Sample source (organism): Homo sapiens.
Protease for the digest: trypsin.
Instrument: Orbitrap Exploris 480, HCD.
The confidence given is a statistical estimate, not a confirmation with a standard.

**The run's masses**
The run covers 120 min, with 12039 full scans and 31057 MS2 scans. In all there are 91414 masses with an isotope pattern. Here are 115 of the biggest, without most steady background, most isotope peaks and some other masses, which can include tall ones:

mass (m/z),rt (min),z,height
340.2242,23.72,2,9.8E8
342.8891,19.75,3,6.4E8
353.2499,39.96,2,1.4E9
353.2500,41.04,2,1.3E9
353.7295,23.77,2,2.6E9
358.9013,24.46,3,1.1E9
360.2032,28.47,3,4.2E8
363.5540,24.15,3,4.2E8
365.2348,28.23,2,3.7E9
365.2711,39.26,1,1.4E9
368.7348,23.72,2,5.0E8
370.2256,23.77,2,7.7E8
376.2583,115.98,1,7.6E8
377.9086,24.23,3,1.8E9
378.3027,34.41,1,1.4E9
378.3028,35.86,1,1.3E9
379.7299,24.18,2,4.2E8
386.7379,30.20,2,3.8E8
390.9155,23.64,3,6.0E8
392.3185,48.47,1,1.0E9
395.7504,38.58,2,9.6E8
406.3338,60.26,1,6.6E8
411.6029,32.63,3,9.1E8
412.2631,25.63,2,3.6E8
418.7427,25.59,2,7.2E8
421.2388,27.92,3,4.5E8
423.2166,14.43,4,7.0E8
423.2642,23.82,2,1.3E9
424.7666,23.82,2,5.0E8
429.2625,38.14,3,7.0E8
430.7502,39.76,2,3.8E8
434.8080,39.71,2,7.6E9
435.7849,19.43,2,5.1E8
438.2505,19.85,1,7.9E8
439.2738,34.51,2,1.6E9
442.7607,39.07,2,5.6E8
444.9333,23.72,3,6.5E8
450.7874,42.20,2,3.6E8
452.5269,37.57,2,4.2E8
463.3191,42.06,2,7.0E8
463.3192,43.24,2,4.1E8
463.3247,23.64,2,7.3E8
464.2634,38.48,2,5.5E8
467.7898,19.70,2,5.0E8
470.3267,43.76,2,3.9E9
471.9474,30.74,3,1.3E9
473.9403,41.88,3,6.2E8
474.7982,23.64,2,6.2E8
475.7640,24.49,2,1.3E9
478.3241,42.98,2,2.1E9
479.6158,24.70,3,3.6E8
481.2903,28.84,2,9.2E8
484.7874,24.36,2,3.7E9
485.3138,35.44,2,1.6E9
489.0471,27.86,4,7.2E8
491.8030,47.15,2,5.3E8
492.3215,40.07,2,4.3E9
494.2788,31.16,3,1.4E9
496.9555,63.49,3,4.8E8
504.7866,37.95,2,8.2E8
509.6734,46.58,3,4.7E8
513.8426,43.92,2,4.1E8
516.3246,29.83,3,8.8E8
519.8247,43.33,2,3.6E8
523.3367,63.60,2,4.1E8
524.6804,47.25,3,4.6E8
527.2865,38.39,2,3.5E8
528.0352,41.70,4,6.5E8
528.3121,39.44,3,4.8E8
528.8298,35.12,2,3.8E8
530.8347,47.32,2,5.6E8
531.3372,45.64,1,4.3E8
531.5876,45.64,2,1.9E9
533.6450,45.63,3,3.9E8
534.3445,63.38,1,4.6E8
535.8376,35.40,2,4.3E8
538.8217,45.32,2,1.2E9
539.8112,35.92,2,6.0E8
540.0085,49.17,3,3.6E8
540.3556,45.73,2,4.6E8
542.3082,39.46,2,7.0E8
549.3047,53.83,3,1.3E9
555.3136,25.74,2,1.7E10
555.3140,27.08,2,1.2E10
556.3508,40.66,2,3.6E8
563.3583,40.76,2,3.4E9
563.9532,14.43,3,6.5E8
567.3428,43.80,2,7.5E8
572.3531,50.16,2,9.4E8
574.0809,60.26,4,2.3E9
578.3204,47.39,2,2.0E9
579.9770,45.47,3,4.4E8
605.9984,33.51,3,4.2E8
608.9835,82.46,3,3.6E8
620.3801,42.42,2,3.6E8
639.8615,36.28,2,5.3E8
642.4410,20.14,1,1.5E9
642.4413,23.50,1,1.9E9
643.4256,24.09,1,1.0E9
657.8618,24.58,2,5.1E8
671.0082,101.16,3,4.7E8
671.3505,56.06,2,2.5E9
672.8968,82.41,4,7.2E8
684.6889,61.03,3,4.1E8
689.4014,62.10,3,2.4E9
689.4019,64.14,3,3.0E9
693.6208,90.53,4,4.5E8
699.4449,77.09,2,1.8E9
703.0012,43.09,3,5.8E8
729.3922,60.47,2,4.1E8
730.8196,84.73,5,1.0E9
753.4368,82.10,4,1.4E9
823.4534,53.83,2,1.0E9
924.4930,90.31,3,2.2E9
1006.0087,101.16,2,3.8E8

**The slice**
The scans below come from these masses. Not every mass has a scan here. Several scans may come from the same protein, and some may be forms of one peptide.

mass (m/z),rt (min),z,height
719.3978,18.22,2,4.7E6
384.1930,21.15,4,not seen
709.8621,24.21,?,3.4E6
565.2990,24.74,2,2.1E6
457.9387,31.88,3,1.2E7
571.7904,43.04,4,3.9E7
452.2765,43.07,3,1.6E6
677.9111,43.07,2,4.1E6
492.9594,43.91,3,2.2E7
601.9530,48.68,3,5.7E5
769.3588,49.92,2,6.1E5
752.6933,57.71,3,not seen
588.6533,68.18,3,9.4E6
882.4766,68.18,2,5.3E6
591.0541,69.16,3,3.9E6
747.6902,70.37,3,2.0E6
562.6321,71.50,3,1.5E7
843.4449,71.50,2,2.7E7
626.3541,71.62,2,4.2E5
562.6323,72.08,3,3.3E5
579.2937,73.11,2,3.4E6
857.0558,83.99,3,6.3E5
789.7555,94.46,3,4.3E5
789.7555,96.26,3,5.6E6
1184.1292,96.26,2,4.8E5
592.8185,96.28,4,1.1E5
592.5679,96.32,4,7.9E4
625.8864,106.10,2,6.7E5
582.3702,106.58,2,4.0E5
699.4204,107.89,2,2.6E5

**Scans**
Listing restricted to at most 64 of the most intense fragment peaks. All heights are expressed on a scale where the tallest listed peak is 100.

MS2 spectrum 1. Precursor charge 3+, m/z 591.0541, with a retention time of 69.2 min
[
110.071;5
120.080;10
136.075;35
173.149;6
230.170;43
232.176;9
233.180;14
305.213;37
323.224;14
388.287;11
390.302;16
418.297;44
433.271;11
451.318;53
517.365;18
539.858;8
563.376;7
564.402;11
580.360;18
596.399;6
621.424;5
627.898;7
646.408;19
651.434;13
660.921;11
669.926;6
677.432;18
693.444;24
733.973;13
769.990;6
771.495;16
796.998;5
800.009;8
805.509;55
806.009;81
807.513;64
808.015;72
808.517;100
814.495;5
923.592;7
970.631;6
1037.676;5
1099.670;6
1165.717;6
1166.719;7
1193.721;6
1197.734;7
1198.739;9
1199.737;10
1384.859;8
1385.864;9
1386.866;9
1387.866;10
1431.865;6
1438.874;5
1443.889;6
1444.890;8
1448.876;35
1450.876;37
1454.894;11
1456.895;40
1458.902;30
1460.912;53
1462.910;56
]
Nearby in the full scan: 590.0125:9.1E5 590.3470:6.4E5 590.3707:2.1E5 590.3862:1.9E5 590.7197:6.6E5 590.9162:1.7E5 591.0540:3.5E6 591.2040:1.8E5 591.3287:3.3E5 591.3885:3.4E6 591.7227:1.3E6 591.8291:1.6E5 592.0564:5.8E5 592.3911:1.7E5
Candidate: [+304.2071]-IVEK[+304.2071]LEK[+304.2071] - firm, 98%
Labelled peaks: tag ion (305.213), a1+ (390.302), b1+ (418.297), y1+ (451.318), b2+ (517.365), b4++ (539.858), y4++ (563.376), y2+ (580.360), b5++ (596.399), y5++ (627.898), b3+ (646.408), b6++ (660.921), y6++ (677.432), y3+ (693.444)

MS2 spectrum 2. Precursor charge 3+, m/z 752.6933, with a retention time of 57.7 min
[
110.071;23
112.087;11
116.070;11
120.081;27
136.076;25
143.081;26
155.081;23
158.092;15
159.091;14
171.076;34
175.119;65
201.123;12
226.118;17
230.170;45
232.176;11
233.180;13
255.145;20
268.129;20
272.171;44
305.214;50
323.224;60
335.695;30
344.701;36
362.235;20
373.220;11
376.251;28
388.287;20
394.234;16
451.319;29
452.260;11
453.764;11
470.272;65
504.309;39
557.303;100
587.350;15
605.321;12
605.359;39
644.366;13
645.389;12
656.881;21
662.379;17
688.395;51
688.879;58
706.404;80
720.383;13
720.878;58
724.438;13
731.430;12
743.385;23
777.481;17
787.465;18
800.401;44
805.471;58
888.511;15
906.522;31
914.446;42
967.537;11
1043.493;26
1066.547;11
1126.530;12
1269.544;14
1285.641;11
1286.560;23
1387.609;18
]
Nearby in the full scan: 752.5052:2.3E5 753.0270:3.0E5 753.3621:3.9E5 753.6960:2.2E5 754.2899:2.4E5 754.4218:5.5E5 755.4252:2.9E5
Candidate: [+304.2071]-AQTTVTC[+57.0215]M[+15.9949]ENGWSPTPR - firm, 99%
Labelled peaks: R-NH3 immonium (112.087), y1-NH3+ (158.092), W immonium (159.091), y1+ (175.119), int(TV) (201.123), y2-NH3+ (255.145), y2+ (272.171), tag ion (305.214), y3+ (373.220), b1+ (376.251), y4-H2O+ (452.260), y4+ (470.272), b2+ (504.309), y5+ (557.303), b3-H2O+ (587.350), b3+ (605.359), b4-H2O+ (688.395), b4+ (706.404), y6+ (743.385), a5+ (777.481), b5-H2O+ (787.465), y7+ (800.401), b5+ (805.471), b6-H2O+ (888.511), b6+ (906.522), y8+ (914.446), y9+ (1043.493), b7+ (1066.547), y10-CH4SO+ (1126.530), y11-CH4SO+ (1286.560), y12-CH4SO+ (1387.609)

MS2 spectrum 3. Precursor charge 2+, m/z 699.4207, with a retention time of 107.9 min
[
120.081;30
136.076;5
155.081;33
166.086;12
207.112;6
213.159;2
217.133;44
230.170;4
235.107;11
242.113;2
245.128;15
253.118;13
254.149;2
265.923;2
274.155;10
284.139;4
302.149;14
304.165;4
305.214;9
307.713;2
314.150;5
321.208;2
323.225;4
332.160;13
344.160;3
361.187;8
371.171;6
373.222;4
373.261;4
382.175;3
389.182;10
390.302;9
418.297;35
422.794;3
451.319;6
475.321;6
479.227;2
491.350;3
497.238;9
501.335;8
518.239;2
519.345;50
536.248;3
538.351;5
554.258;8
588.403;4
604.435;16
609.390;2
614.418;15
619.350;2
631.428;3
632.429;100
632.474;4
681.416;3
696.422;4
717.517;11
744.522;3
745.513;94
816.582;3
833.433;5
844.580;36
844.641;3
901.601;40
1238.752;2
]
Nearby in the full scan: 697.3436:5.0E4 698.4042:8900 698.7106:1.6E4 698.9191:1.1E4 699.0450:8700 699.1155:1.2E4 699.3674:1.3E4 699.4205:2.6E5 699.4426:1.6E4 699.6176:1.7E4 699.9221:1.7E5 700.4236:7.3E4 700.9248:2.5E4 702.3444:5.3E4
Candidate: [+304.2071]-LTIIVGPFSF - firm, 99%
Labelled peaks: F immonium (120.081), int(GP) (155.081), y1+ (166.086), int(IV) (213.159), int(PF-CO) (217.133), y2-H2O+ (235.107), int(PF) (245.128), y2+ (253.118), int(VGP) (254.149), int(GPF) (302.149), tag ion (305.214), int(PFS-H2O) (314.150), int(PFS) (332.160), y3-H2O+ (382.175), int(GPFS) (389.182), a1+ (390.302), b1+ (418.297), y4-H2O+ (479.227), a2+ (491.350), y4+ (497.238), b2-H2O+ (501.335), b2+ (519.345), y5-H2O+ (536.248), y5+ (554.258), a3+ (604.435), b3-H2O+ (614.418), b3+ (632.429), a4+ (717.517), b4+ (745.513), a5+ (816.582), b5+ (844.580), b6+ (901.601)

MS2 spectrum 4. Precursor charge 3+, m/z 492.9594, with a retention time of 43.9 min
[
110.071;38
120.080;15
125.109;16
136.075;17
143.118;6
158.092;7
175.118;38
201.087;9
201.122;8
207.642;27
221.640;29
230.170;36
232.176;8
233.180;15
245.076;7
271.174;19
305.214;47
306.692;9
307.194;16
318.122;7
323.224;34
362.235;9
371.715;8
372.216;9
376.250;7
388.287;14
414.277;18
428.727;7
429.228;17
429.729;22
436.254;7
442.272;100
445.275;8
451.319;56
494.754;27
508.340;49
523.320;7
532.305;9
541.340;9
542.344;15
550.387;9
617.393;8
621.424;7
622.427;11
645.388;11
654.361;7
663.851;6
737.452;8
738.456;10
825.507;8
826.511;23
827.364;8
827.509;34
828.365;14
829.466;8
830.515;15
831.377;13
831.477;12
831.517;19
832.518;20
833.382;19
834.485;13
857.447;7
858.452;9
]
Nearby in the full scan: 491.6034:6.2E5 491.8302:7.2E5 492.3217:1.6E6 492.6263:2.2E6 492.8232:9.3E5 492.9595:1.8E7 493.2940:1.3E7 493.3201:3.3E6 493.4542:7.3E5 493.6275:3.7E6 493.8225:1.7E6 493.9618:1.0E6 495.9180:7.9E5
Candidate: [+304.2071]-HVAEDLGK[+304.2071] - firm, 99%
Labelled peaks: H immonium (110.071), b1++ (221.640), b2++ (271.174), tag ion (305.214), b3++ (306.692), a1+ (414.277), b5++ (428.727), b1+ (442.272), y1+ (451.319), y2+ (508.340), b2+ (541.340), y3+ (621.424)

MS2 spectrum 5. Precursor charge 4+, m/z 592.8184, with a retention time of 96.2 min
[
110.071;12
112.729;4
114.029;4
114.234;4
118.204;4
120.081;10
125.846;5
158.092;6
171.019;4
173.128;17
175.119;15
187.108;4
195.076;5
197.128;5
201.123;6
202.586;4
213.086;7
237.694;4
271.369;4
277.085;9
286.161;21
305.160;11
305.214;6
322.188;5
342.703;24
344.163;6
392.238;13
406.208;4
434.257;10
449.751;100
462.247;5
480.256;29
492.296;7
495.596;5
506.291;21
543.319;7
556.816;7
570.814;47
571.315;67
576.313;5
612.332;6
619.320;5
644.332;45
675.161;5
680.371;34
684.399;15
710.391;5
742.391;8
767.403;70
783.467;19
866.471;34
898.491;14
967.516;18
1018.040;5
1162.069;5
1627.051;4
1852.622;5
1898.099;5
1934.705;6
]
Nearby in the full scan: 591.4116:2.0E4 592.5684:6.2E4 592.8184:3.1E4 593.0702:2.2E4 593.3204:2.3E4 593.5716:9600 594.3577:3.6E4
Candidate: [+304.2071]-EHIVDLEM[+15.9949]LTVSSIGTFR isolated at M+1 - firm, 99%
Labelled peaks: H immonium (110.071), F immonium (120.081), y1-NH3+ (158.092), int(TV-CO) (173.128), y1+ (175.119), int(VS) (187.108), int(TV) (201.123), int(EM[+15.9949]) (277.085), b2++ (286.161), y2-NH3+ (305.160), tag ion (305.214), y2+ (322.188), b3++ (342.703), b4++ (392.238), y3-NH3+ (406.208), b1+ (434.257), b5++ (449.751), y4-H2O+ (462.247), y4+ (480.256), b6++ (506.291), a2+ (543.319), b7++ (570.814), b2+ (571.315), y5-NH3+ (576.313), b8++ (644.332), y6+ (680.371), b3+ (684.399), b10-H2O++ (742.391), y7+ (767.403), b4+ (783.467), y8+ (866.471), b5+ (898.491), y9+ (967.516)

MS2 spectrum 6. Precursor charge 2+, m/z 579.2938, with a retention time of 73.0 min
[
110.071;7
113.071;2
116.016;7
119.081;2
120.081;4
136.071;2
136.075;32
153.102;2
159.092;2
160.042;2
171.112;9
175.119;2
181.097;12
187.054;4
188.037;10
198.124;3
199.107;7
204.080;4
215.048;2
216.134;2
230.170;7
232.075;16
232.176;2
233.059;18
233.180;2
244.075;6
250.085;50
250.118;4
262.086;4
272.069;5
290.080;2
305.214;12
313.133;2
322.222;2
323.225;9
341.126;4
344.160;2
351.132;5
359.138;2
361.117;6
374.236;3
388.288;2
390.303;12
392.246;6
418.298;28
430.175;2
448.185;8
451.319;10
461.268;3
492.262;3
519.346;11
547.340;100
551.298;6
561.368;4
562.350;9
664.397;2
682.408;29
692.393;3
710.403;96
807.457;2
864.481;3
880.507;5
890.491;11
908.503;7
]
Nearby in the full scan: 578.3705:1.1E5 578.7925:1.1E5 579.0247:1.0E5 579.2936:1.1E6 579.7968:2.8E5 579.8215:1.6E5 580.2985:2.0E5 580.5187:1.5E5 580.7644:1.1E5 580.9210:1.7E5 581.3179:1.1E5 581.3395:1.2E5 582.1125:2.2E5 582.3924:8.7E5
Candidate: [+304.2071]-LEYPTC[+57.0215]A - good, 95%
Labelled peaks: Y immonium (136.075), int(PT-CO) (171.112), int(PT-H2O) (181.097), int(PT) (199.107), y2-H2O+ (232.075), int(TC[+57.0215]-H2O) (244.075), y2+ (250.085), int(TC[+57.0215]) (262.086), tag ion (305.214), int(PTC[+57.0215]-H2O) (341.126), y3+ (351.132), int(PTC[+57.0215]) (359.138), a1+ (390.303), b1+ (418.298), y4-H2O+ (430.175), y4+ (448.185), a2+ (519.346), b2+ (547.340), a3+ (682.408), b3-H2O+ (692.393), b3+ (710.403), b4+ (807.457), a5+ (880.507), b5-H2O+ (890.491), b5+ (908.503)

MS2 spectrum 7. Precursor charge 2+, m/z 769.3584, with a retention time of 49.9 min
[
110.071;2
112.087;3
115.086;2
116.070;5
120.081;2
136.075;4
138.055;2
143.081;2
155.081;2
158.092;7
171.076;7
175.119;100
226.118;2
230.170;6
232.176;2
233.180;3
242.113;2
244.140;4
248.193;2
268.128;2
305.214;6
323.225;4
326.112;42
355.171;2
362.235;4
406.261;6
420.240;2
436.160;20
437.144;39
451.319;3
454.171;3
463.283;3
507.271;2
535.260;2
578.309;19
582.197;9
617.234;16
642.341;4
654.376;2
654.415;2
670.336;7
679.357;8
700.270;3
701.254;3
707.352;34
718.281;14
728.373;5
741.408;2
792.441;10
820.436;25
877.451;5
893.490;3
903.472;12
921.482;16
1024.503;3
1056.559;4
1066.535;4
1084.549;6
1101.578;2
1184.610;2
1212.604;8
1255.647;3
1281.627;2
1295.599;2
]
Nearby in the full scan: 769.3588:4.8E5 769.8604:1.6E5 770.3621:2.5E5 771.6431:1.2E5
Candidate: [+304.2071]-TGDEITYQC[+47.9847]R - good, 90%
Labelled peaks: R-NH3 immonium (112.087), Y immonium (136.075), y1-NH3+ (158.092), y1+ (175.119), tag ion (305.214), y2+ (326.112), b1+ (406.261), y3-H2O+ (436.160), y3-NH3+ (437.144), y3+ (454.171), b2+ (463.283), b3+ (578.309), y4+ (617.234), a4+ (679.357), y5-H2O+ (700.270), y5-NH3+ (701.254), b4+ (707.352), y5+ (718.281), a5+ (792.441), b5+ (820.436), a6+ (893.490), b6-H2O+ (903.472), b6+ (921.482), b7-H2O+ (1066.535), b7+ (1084.549), a8+ (1184.610), b8+ (1212.604)

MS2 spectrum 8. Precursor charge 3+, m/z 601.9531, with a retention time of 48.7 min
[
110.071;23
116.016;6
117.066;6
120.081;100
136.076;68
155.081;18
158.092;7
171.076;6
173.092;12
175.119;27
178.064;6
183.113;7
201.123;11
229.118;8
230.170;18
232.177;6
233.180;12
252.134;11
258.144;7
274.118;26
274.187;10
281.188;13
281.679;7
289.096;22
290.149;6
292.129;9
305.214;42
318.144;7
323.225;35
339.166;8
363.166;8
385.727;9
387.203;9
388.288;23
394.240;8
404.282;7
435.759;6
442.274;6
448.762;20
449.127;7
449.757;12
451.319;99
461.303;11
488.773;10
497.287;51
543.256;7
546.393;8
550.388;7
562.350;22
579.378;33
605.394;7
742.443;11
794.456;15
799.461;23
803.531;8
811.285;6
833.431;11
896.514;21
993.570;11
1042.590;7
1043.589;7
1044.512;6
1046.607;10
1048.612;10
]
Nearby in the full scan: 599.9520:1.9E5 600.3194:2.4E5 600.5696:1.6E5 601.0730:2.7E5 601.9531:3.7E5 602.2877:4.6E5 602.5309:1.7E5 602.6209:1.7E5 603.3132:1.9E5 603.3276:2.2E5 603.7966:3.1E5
Candidate: GSFAC[+57.0215]QC[+57.0215]PPGYQK[+304.2071] - firm, 99%
Labelled peaks: a2+ (117.066), F immonium (120.081), Y immonium (136.076), int(PG) (155.081), int(PPG) (252.134), b3-H2O+ (274.118), y2-NH3++ (281.679), int(C[+57.0215]Q) (289.096), b3+ (292.129), tag ion (305.214), int(PGY) (318.144), b4+ (363.166), y5++ (448.762), int(C[+57.0215]QC[+57.0215]) (449.127), y1+ (451.319), y6-NH3++ (488.773), y6++ (497.287), int(PPGYQ) (543.256), y2-NH3+ (562.350), y2+ (579.378), y3+ (742.443), y4+ (799.461), b7+ (811.285), y5+ (896.514), y6+ (993.570)

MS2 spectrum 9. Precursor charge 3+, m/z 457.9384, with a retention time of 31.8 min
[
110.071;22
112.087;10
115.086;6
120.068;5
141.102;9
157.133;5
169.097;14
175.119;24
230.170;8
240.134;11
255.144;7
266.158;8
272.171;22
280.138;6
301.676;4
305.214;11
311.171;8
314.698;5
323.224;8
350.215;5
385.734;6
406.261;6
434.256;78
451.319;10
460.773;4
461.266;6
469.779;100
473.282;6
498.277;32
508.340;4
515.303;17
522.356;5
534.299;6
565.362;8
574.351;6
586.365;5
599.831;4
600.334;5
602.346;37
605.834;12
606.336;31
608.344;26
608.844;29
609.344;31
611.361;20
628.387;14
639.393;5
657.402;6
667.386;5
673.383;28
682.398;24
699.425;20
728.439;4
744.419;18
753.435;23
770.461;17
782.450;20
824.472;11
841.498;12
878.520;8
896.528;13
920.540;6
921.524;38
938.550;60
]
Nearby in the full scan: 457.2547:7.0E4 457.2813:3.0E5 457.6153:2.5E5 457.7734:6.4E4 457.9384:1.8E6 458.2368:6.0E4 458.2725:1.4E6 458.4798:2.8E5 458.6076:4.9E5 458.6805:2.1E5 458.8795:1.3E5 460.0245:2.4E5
Candidate: [+304.2071]-EPAAAISRPR - firm, 99%
Labelled peaks: R-NH3 immonium (112.087), int(PA-CO) (141.102), int(PA) (169.097), y1+ (175.119), int(PAA) (240.134), y2-NH3+ (255.144), y2+ (272.171), tag ion (305.214), int(PAAA) (311.171), y5++ (314.698), y6++ (350.215), y7++ (385.734), a1+ (406.261), b1+ (434.256), y9-H2O++ (460.773), y9-NH3++ (461.266), y9++ (469.779), y4-NH3+ (498.277), y4+ (515.303), a3+ (574.351), b3+ (602.346), y5-NH3+ (611.361), y5+ (628.387), b4+ (673.383), y6-NH3+ (682.398), y6+ (699.425), b5+ (744.419), y7-NH3+ (753.435), y7+ (770.461), y8-NH3+ (824.472), y8+ (841.498), y9-H2O+ (920.540), y9-NH3+ (921.524), y9+ (938.550)

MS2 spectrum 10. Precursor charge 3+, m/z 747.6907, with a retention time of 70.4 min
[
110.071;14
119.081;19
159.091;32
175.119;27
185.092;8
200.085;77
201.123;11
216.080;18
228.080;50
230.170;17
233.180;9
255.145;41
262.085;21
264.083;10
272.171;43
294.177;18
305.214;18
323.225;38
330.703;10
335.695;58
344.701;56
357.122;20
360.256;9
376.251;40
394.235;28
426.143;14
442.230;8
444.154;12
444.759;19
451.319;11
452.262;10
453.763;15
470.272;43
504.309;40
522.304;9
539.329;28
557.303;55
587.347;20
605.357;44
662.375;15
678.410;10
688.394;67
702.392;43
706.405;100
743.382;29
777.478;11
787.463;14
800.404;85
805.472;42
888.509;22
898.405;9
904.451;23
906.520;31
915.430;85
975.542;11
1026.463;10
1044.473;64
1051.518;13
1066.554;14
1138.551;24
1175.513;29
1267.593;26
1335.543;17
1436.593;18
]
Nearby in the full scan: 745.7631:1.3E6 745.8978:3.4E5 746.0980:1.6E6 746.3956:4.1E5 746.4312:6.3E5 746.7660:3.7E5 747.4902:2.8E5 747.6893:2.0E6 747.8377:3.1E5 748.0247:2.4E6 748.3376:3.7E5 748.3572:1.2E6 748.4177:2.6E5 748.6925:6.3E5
Compared with scan 2, the neutral mass is about 15.01 Da lighter. Shared peaks include scan 2's b6+, b7+, y1+, y2+, y4+, y5+, y6+ and y7+.
Candidate: [+304.2071]-AQTTVTC[+57.0215]MEN[+0.9840]GWSPTPR - firm, 99%
Labelled peaks: W immonium (159.091), y1+ (175.119), int(SP) (185.092), int(TV) (201.123), y2-NH3+ (255.145), int(TC[+57.0215]) (262.085), y2+ (272.171), tag ion (305.214), b1+ (376.251), y4-H2O+ (452.262), y4+ (470.272), b2+ (504.309), y5+ (557.303), b3-H2O+ (587.347), b3+ (605.357), a4+ (678.410), b4-H2O+ (688.394), b4+ (706.405), y6+ (743.382), a5+ (777.478), b5-H2O+ (787.463), y7+ (800.404), b5+ (805.472), b6-H2O+ (888.509), y8-NH3+ (898.405), b6+ (906.520), y8+ (915.430), y9-H2O+ (1026.463), y9+ (1044.473), b7+ (1066.554), y10+ (1175.513), y11+ (1335.543), y12+ (1436.593)

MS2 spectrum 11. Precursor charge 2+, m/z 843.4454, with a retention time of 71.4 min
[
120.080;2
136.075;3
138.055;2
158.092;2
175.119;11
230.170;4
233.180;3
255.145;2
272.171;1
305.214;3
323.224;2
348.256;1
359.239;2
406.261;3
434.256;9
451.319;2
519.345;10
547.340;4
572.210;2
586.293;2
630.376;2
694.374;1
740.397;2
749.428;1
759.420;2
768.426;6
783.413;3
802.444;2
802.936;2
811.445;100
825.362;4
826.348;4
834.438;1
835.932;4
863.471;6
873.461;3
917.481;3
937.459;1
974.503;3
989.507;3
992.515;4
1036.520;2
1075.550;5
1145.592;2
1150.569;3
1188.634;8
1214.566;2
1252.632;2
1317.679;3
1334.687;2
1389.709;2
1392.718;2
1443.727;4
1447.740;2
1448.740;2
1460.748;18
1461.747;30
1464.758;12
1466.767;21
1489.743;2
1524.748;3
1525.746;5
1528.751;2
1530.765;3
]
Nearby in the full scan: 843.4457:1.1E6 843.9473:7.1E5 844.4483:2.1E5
Candidate: [+304.2071]-EIM[+15.9949]ENYNIALR - firm, 99%
Labelled peaks: Y immonium (136.075), y1-NH3+ (158.092), y1+ (175.119), tag ion (305.214), y3+ (359.239), a1+ (406.261), b1+ (434.256), a2+ (519.345), b2+ (547.340), b3-CH4SO+ (630.376), b3+ (694.374), y6+ (749.428), b4-CH4SO+ (759.420), p-CH4SO++ (811.445), p-H2O++ (834.438), y7+ (863.471), b5-CH4SO+ (873.461), b5+ (937.459), y8-H2O+ (974.503), y8+ (992.515), b6-CH4SO+ (1036.520), y9-CH4SO+ (1075.550), b7-CH4SO+ (1150.569), y10-CH4SO+ (1188.634), b7+ (1214.566), y10+ (1252.632), b9-CH4SO+ (1334.687)

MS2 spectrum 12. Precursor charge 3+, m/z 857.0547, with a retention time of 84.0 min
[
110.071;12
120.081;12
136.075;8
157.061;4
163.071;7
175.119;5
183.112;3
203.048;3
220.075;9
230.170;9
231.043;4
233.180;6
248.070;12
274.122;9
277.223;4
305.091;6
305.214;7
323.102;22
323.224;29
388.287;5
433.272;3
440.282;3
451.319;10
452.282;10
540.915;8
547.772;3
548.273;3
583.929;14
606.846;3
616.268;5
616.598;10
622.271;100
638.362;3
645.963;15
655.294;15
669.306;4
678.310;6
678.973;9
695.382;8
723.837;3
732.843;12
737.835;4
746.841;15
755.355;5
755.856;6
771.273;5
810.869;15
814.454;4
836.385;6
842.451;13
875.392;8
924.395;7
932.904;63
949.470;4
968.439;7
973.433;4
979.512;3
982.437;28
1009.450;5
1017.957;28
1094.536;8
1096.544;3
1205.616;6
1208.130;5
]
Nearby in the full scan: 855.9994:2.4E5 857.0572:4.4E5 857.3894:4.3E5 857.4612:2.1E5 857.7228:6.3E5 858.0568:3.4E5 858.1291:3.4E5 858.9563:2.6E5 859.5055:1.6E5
Candidate: [+304.2071]-FWGFHDC[+57.0215]THQEDVAVIC[+57.0215]SG - firm, 99%
Labelled peaks: H immonium (110.071), F immonium (120.081), y2+ (163.071), int(C[+57.0215]S-CO) (220.075), int(C[+57.0215]S) (248.070), int(IC[+57.0215]) (274.122), y3-H2O+ (305.091), tag ion (305.214), y3+ (323.102), b1+ (452.282), b6++ (547.772), b6++ M+1 (548.273), b2+ (638.362), b8-H2O++ (669.306), b8++ (678.310), b3+ (695.382), b9-H2O++ (737.835), b9++ (746.841), b10++ (810.869), a4+ (814.454), b4+ (842.451), b11++ (875.392), b12-NH3++ (924.395), b12++ (932.904), b13-H2O++ (973.433), b5+ (979.512), b13++ (982.437), b14-NH3++ (1009.450), b14++ (1017.957), b6+ (1094.536)

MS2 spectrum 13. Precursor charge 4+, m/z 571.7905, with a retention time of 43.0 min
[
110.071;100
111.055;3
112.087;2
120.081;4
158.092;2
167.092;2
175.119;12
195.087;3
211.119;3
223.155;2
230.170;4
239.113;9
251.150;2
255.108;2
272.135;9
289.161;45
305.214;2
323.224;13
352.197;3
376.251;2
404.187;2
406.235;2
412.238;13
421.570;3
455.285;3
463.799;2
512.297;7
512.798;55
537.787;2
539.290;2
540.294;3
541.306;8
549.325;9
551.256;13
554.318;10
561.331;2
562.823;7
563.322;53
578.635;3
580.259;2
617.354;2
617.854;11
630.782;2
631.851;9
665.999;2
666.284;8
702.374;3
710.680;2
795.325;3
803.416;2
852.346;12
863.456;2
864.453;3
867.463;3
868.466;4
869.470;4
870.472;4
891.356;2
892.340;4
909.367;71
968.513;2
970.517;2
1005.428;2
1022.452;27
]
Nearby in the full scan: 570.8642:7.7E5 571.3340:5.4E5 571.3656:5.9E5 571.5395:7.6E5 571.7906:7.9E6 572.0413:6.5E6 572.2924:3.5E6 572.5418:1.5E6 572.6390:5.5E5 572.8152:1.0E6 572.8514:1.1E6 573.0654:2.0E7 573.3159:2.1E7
Candidate: unidentified

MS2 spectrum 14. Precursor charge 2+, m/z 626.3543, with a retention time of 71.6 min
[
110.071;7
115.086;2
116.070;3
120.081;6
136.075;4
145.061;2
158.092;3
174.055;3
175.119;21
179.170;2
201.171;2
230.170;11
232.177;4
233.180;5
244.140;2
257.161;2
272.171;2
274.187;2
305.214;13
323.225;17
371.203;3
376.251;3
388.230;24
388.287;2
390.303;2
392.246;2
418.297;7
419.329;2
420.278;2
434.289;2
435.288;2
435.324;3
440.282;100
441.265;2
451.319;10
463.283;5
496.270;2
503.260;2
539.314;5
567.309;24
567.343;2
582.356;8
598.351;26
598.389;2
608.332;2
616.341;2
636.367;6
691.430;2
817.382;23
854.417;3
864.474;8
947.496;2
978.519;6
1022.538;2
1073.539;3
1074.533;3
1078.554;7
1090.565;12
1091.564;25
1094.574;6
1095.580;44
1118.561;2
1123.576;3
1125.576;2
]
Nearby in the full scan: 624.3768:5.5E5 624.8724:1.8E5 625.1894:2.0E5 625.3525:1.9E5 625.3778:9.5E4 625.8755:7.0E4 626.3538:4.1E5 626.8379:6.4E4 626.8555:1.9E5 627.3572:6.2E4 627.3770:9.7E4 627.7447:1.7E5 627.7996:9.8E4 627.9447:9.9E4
Candidate: [+304.2071]-IW[+31.9898]LDNVR - good, 90%
Labelled peaks: y1-NH3+ (158.092), y1+ (175.119), y2-NH3+ (257.161), y2+ (274.187), tag ion (305.214), y3-NH3+ (371.203), y3+ (388.230), a1+ (390.303), b1+ (418.297), y4+ (503.260), y5+ (616.341), b2+ (636.367), y6-NH3+ (817.382), b4+ (864.474), b5+ (978.519)

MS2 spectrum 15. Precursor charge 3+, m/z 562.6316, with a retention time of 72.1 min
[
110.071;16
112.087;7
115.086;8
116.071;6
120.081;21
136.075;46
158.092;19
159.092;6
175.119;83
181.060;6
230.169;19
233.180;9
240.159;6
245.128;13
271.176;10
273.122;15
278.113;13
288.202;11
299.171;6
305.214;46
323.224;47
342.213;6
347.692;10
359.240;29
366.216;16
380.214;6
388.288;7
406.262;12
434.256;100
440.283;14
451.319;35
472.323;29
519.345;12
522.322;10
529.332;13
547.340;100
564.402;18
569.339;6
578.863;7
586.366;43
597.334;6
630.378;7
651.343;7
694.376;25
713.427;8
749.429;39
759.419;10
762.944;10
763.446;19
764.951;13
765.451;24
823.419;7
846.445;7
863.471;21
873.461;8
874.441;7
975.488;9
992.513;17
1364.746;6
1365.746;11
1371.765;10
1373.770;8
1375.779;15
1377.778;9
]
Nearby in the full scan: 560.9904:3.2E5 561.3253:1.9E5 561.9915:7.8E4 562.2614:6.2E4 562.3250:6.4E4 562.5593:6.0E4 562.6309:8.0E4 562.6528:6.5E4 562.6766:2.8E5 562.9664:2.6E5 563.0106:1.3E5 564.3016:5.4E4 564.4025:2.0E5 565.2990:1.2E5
The same neutral mass as scan 11, in a different charge state. The peaks in common include that scan's b1+, b2+, b3+, y1+, y3+, y6+, y7+ and y8+.
Candidate: [+304.2071]-EIM[+15.9949]ENYNIALR - firm, 99%
Labelled peaks: R-NH3 immonium (112.087), Y immonium (136.075), y1-NH3+ (158.092), y1+ (175.119), y2-NH3+ (271.176), int(NY) (278.113), y2+ (288.202), int(NIA) (299.171), tag ion (305.214), y3-NH3+ (342.213), y3+ (359.240), a1+ (406.262), b1+ (434.256), y4+ (472.323), a2+ (519.345), b2-H2O+ (529.332), b2+ (547.340), y5-NH3+ (569.339), y5+ (586.366), b3-CH4SO+ (630.378), b3+ (694.376), y6+ (749.429), b4-CH4SO+ (759.419), b4+ (823.419), y7-NH3+ (846.445), y7+ (863.471), b5-CH4SO+ (873.461), y8-NH3+ (975.488), y8+ (992.513)

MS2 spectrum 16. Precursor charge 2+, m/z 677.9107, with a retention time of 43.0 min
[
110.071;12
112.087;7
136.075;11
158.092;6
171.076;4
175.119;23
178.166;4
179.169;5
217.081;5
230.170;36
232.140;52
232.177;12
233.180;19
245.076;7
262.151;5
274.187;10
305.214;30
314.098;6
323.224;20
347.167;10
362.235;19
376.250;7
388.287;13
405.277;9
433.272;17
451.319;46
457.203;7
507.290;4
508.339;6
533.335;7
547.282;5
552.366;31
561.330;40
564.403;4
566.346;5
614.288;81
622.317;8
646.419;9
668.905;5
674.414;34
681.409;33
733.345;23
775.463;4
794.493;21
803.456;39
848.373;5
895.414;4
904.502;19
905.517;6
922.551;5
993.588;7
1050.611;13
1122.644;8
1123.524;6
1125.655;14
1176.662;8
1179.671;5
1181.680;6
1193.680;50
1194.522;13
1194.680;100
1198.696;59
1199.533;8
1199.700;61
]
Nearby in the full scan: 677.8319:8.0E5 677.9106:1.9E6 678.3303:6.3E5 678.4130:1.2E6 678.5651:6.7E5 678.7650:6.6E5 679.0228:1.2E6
Candidate: [+304.2071]-GAQIETK[+304.2071] - firm, 99%
Labelled peaks: tag ion (305.214), b1+ (362.235), a2+ (405.277), b2+ (433.272), y1+ (451.319), a3+ (533.335), y2+ (552.366), b3+ (561.330), a4+ (646.419), p-H2O++ (668.905), b4+ (674.414), y3+ (681.409), a5+ (775.463), y4+ (794.493), b5+ (803.456), b6+ (904.502), y5-NH3+ (905.517), y5+ (922.551), y6+ (993.588)

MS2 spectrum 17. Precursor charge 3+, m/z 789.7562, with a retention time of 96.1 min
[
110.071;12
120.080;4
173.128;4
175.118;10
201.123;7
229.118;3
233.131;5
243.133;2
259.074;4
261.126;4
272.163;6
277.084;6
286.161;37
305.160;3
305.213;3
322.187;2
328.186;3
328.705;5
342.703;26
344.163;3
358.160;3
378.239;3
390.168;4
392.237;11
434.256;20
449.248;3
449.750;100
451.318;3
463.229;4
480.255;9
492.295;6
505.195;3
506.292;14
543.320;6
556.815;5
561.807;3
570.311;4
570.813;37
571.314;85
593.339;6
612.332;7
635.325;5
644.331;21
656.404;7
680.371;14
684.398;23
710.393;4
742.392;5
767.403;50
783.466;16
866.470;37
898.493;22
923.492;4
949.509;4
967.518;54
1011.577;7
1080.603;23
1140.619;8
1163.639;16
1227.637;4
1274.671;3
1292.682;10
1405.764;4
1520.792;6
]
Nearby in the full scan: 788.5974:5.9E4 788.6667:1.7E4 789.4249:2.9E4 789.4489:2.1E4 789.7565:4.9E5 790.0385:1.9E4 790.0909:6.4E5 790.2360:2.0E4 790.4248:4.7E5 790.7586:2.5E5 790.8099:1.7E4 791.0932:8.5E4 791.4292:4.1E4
Candidate: [+304.2071]-EHIVDLEM[+15.9949]LTVSSIGTFR - firm, 99%
Labelled peaks: H immonium (110.071), F immonium (120.080), int(TV-CO) (173.128), y1+ (175.118), int(TV) (201.123), int(DL) (229.118), int(M[+15.9949]L-CO) (233.131), int(LE) (243.133), int(EM[+15.9949]-H2O) (259.074), int(M[+15.9949]L) (261.126), int(EM[+15.9949]) (277.084), b2++ (286.161), y2-NH3+ (305.160), tag ion (305.213), y2+ (322.187), int(IVD) (328.186), b3++ (342.703), int(DLE) (358.160), int(LEM[+15.9949]) (390.168), b4++ (392.237), b1+ (434.256), b5++ (449.750), y4-NH3+ (463.229), y4+ (480.255), int(DLEM[+15.9949]) (505.195), b6++ (506.292), a2+ (543.320), b7-H2O++ (561.807), b7++ (570.813), b2+ (571.314), y5+ (593.339), b8-H2O++ (635.325), b8++ (644.331), a3+ (656.404), y6+ (680.371), b3+ (684.398), b10-H2O++ (742.392), y7+ (767.403), b4+ (783.466), y8+ (866.470), b5+ (898.493), y9-H2O+ (949.509), y9+ (967.518), b6+ (1011.577), y10+ (1080.603), b7+ (1140.619), y11-CH4SO+ (1163.639), y11+ (1227.637), y12-CH4SO+ (1292.682), y13-CH4SO+ (1405.764), y14-CH4SO+ (1520.792)

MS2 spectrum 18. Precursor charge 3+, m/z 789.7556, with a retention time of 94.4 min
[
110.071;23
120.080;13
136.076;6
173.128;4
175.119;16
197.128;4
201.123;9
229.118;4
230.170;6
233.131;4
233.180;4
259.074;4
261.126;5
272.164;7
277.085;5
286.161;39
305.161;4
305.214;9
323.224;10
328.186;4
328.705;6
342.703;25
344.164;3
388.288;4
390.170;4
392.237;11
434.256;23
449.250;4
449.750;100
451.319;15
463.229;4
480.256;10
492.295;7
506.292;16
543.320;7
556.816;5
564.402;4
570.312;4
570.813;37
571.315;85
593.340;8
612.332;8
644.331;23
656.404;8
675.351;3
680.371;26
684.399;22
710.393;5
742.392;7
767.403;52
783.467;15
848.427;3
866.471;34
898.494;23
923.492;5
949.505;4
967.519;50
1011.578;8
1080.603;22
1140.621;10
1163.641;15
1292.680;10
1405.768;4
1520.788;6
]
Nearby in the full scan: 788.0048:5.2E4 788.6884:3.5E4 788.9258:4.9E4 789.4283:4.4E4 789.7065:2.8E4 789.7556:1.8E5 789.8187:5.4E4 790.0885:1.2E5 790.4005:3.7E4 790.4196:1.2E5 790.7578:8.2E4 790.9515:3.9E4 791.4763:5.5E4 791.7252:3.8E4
Same precursor as scan 17, but 2 min earlier. Shared peaks include scan 17's y1+, y4+, y5+, y6+, y7+, y8+, y9+ and y10+.
Candidate: [+304.2071]-EHIVDLEM[+15.9949]LTVSSIGTFR - firm, 99%
Labelled peaks: H immonium (110.071), F immonium (120.080), int(TV-CO) (173.128), y1+ (175.119), int(TV) (201.123), int(DL) (229.118), int(M[+15.9949]L-CO) (233.131), int(EM[+15.9949]-H2O) (259.074), int(M[+15.9949]L) (261.126), int(EM[+15.9949]) (277.085), b2++ (286.161), y2-NH3+ (305.161), tag ion (305.214), int(IVD) (328.186), b3++ (342.703), int(LEM[+15.9949]) (390.170), b4++ (392.237), b1+ (434.256), b5++ (449.750), y4-NH3+ (463.229), y4+ (480.256), b6++ (506.292), a2+ (543.320), b7++ (570.813), b2+ (571.315), y5+ (593.340), b8++ (644.331), a3+ (656.404), y6+ (680.371), b3+ (684.399), b10-H2O++ (742.392), y7+ (767.403), b4+ (783.467), y8+ (866.471), b5+ (898.494), y9-H2O+ (949.505), y9+ (967.519), b6+ (1011.578), y10+ (1080.603), b7+ (1140.621), y11-CH4SO+ (1163.641), y12-CH4SO+ (1292.680), y13-CH4SO+ (1405.768), y14-CH4SO+ (1520.788)

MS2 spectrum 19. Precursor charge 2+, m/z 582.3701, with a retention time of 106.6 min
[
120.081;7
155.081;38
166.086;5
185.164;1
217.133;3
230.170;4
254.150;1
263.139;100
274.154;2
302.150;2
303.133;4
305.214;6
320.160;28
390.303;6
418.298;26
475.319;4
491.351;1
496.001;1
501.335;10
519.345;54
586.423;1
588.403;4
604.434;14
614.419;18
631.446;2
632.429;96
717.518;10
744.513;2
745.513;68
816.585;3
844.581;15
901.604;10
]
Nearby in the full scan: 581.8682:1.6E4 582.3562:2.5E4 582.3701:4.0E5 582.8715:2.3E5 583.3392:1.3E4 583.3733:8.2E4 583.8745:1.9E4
Relative to scan 3, the neutral mass is about 234.10 Da lighter. Shared peaks include scan 3's b1+, b2+, b3+, b4+, b5+, b6+ and y1+. Shifted by that mass: that scan's y4+ to 263.139 (y2+ here), y5+ to 320.160 (y3+ here).
Candidate: [+304.2071]-LTIIVGPF - firm, 99%
Labelled peaks: F immonium (120.081), int(GP) (155.081), y1+ (166.086), int(VGP) (254.150), y2+ (263.139), y3-H2O+ (302.150), tag ion (305.214), y3+ (320.160), a1+ (390.303), b1+ (418.298), a2+ (491.351), b2-H2O+ (501.335), b2+ (519.345), a3+ (604.434), b3-H2O+ (614.419), b3+ (632.429), a4+ (717.518), b4+ (745.513), a5+ (816.585), b5+ (844.581), b6+ (901.604)

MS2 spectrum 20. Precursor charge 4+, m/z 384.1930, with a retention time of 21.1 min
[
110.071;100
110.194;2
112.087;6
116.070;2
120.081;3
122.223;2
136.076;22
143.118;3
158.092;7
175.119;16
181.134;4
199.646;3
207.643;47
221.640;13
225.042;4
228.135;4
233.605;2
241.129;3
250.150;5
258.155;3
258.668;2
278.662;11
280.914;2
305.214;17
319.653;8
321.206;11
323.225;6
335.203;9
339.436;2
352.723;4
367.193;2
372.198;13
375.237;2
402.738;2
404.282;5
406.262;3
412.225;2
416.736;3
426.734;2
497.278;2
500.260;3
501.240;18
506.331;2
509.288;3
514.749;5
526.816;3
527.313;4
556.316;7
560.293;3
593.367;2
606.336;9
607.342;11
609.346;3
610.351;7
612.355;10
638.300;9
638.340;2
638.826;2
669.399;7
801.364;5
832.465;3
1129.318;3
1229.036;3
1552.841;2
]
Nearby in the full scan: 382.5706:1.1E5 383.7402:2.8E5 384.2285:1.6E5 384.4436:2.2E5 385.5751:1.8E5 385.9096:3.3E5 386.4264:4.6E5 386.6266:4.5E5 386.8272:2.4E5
Candidate: [+304.2071]-HGGLYHENM[+15.9949]R - good, 95%
Labelled peaks: H immonium (110.071), R-NH3 immonium (112.087), Y immonium (136.076), y1-NH3+ (158.092), y1+ (175.119), b1++ (221.640), int(GGL) (228.135), b2++ (250.150), y2-CH4SO+ (258.155), b3++ (278.662), tag ion (305.214), b4++ (335.203), y3-CH4SO+ (372.198), b5++ (416.736), y4-CH4SO+ (501.240), b3+ (556.316), y5-CH4SO+ (638.300), b4+ (669.399), y6-CH4SO+ (801.364), b5+ (832.465)

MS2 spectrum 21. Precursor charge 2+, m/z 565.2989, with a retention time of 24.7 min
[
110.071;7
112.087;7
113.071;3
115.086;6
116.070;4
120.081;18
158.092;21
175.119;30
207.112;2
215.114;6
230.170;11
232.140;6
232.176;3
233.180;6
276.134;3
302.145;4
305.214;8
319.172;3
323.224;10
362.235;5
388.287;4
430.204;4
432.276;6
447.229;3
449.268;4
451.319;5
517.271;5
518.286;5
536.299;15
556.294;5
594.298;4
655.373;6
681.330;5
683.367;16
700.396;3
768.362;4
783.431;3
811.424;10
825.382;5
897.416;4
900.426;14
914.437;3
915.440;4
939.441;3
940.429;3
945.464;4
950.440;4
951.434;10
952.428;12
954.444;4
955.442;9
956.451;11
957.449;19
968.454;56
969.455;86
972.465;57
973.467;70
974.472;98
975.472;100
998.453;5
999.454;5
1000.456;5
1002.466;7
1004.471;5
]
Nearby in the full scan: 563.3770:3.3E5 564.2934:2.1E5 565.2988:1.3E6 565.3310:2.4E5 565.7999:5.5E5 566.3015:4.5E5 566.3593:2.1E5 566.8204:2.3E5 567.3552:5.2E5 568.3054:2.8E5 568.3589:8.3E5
Candidate: [+304.2071]-GSSFQSGR - firm, 99%
Labelled peaks: R-NH3 immonium (112.087), F immonium (120.081), y1-NH3+ (158.092), y1+ (175.119), y2-NH3+ (215.114), y2+ (232.140), y3-NH3+ (302.145), tag ion (305.214), y3+ (319.172), b1+ (362.235), y4-NH3+ (430.204), y4+ (447.229), b2+ (449.268), b3-H2O+ (518.286), b3+ (536.299), p-H2O++ (556.294), y5+ (594.298), a4+ (655.373), y6+ (681.330), b4+ (683.367), y7+ (768.362), a5+ (783.431), b5+ (811.424)

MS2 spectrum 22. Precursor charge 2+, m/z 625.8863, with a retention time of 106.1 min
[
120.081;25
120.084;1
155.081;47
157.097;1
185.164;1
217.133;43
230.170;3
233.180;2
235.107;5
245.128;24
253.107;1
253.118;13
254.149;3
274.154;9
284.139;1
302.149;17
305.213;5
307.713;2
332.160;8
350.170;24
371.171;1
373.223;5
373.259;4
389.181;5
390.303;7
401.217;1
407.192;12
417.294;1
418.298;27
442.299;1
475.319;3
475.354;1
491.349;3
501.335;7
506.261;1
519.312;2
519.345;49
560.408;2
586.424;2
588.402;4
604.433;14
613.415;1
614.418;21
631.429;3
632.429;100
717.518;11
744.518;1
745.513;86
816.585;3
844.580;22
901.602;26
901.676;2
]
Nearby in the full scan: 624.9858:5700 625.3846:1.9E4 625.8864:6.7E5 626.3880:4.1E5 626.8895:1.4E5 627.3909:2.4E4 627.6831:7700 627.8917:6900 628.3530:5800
Relative to scan 19, this peptide measures about 87.03 Da heavier. Shared peaks include that scan's b1+, b2+, b3+, b4+, b5+ and b6+. Moved by the same mass: scan 19's y1+ to 253.118 (y2+ here), y2+ to 350.170 (y3+ here), y3+ to 407.192 (y4+ here).
Candidate: [+304.2071]-LTIIVGPFS - firm, 99%
Labelled peaks: F immonium (120.081), int(GP) (155.081), int(VG) (157.097), int(PF-CO) (217.133), y2-H2O+ (235.107), int(PF) (245.128), y2+ (253.118), int(VGP) (254.149), int(GPF) (302.149), tag ion (305.213), y3-H2O+ (332.160), y3+ (350.170), y4-H2O+ (389.181), a1+ (390.303), int(VGPF) (401.217), y4+ (407.192), b1+ (418.298), a2+ (491.349), b2-H2O+ (501.335), y5+ (506.261), b2+ (519.345), a3+ (604.433), b3-H2O+ (614.418), b3+ (632.429), a4+ (717.518), b4+ (745.513), a5+ (816.585), b5+ (844.580), b6+ (901.602)

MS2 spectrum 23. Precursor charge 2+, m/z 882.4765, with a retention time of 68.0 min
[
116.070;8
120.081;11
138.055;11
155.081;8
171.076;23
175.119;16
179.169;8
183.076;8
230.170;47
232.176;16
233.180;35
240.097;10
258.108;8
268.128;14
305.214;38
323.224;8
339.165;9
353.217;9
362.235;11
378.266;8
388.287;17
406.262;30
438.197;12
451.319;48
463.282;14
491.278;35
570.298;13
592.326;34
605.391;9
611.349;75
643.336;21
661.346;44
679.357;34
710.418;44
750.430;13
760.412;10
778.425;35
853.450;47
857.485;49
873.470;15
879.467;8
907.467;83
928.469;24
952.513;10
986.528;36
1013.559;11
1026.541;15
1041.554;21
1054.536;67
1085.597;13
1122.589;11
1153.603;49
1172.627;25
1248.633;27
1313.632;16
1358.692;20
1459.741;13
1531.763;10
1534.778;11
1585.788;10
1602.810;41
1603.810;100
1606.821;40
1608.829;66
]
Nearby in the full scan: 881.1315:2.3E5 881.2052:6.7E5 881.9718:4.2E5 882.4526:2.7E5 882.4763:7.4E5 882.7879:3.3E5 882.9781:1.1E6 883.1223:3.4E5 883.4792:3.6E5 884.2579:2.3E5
Candidate: [+304.2071]-TGESVEFVC[+57.0215]K[+304.2071] - firm, 99%
Labelled peaks: F immonium (120.081), tag ion (305.214), a1+ (378.266), b1+ (406.262), y1+ (451.319), b2+ (463.282), b3+ (592.326), y2+ (611.349), b4-H2O+ (661.346), b4+ (679.357), y3+ (710.418), a5+ (750.430), b5-H2O+ (760.412), b5+ (778.425), y4+ (857.485), p-H2O++ (873.470), a6+ (879.467), b6+ (907.467), y5+ (986.528), a7+ (1026.541), b7+ (1054.536), y6+ (1085.597), b8+ (1153.603), y7+ (1172.627), b9+ (1313.632), y9+ (1358.692)

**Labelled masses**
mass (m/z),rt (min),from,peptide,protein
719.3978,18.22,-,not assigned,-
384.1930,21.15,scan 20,[+304.2071]-HGGLYHENM[+15.9949]R,CFH
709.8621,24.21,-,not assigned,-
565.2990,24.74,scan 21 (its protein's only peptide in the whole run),[+304.2071]-GSSFQSGR,EXOC2 (rests on one peptide)
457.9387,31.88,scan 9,[+304.2071]-EPAAAISRPR,DBNL
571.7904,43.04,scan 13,not assigned,-
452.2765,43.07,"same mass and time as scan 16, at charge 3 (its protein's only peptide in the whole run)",[+304.2071]-GAQIETK[+304.2071],ANK1 (rests on one peptide)
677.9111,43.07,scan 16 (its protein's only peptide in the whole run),[+304.2071]-GAQIETK[+304.2071],ANK1 (rests on one peptide)
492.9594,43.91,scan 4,[+304.2071]-HVAEDLGK[+304.2071],HADHA
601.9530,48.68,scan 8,GSFAC[+57.0215]QC[+57.0215]PPGYQK[+304.2071],EFEMP1
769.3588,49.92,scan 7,[+304.2071]-TGDEITYQC[+47.9847]R,CFH
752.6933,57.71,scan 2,[+304.2071]-AQTTVTC[+57.0215]M[+15.9949]ENGWSPTPR,CFH
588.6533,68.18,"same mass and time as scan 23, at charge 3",[+304.2071]-TGESVEFVC[+57.0215]K[+304.2071],CFH
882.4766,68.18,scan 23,[+304.2071]-TGESVEFVC[+57.0215]K[+304.2071],CFH
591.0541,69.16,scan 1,[+304.2071]-IVEK[+304.2071]LEK[+304.2071],HADHA (or a close relative)
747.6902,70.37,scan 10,[+304.2071]-AQTTVTC[+57.0215]MEN[+0.9840]GWSPTPR,CFH
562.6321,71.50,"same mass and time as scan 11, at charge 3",[+304.2071]-EIM[+15.9949]ENYNIALR,CFH (or a close relative)
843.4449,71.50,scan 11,[+304.2071]-EIM[+15.9949]ENYNIALR,CFH (or a close relative)
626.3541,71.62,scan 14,[+304.2071]-IW[+31.9898]LDNVR,CD5L (or a close relative)
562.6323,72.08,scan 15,[+304.2071]-EIM[+15.9949]ENYNIALR,CFH (or a close relative)
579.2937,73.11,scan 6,[+304.2071]-LEYPTC[+57.0215]A,CFH (or a close relative)
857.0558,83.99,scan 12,[+304.2071]-FWGFHDC[+57.0215]THQEDVAVIC[+57.0215]SG,CD5L
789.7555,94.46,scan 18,[+304.2071]-EHIVDLEM[+15.9949]LTVSSIGTFR,EFEMP1
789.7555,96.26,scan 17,[+304.2071]-EHIVDLEM[+15.9949]LTVSSIGTFR,EFEMP1
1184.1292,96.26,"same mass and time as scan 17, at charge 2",[+304.2071]-EHIVDLEM[+15.9949]LTVSSIGTFR,EFEMP1
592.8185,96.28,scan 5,[+304.2071]-EHIVDLEM[+15.9949]LTVSSIGTFR isolated at M+1,EFEMP1
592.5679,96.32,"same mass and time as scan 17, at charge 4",[+304.2071]-EHIVDLEM[+15.9949]LTVSSIGTFR,EFEMP1
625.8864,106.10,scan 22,[+304.2071]-LTIIVGPFS,EFEMP1
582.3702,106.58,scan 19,[+304.2071]-LTIIVGPF,EFEMP1 (or a close relative)
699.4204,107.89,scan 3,[+304.2071]-LTIIVGPFSF,EFEMP1

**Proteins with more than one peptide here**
- Scans 1 and 4: 2 peptides of Trifunctional enzyme subunit alpha, mitochondrial (HADHA, P40939). These scans cover residues 126-132 and 598-605 of its 763 residues. 1 of the peptides could also come from a close relative.
- Scans 2, 6, 7, 10, 11, 15, 20 and 23: 6 peptides of Complement factor H (CFH, P08603). These scans cover residues 286-295, 332-341, 425-441, 1172-1182, 1193-1202 and 1223-1229 of its 1231 residues. 2 of the peptides could also come from a close relative.
- Scans 3, 5, 8, 17, 18, 19 and 22: 5 peptides of EGF-containing fibulin-like extracellular matrix protein 1 (EFEMP1, Q12805). These scans cover residues 195-207, 460-477 and 484-493 of its 493 residues. 1 of the peptides could also come from a close relative.
- Scans 12 and 14: 2 peptides of CD5 antigen-like (CD5L, O43866). These scans cover residues 308-314 and 329-347 of its 347 residues. 1 of the peptides could also come from a close relative.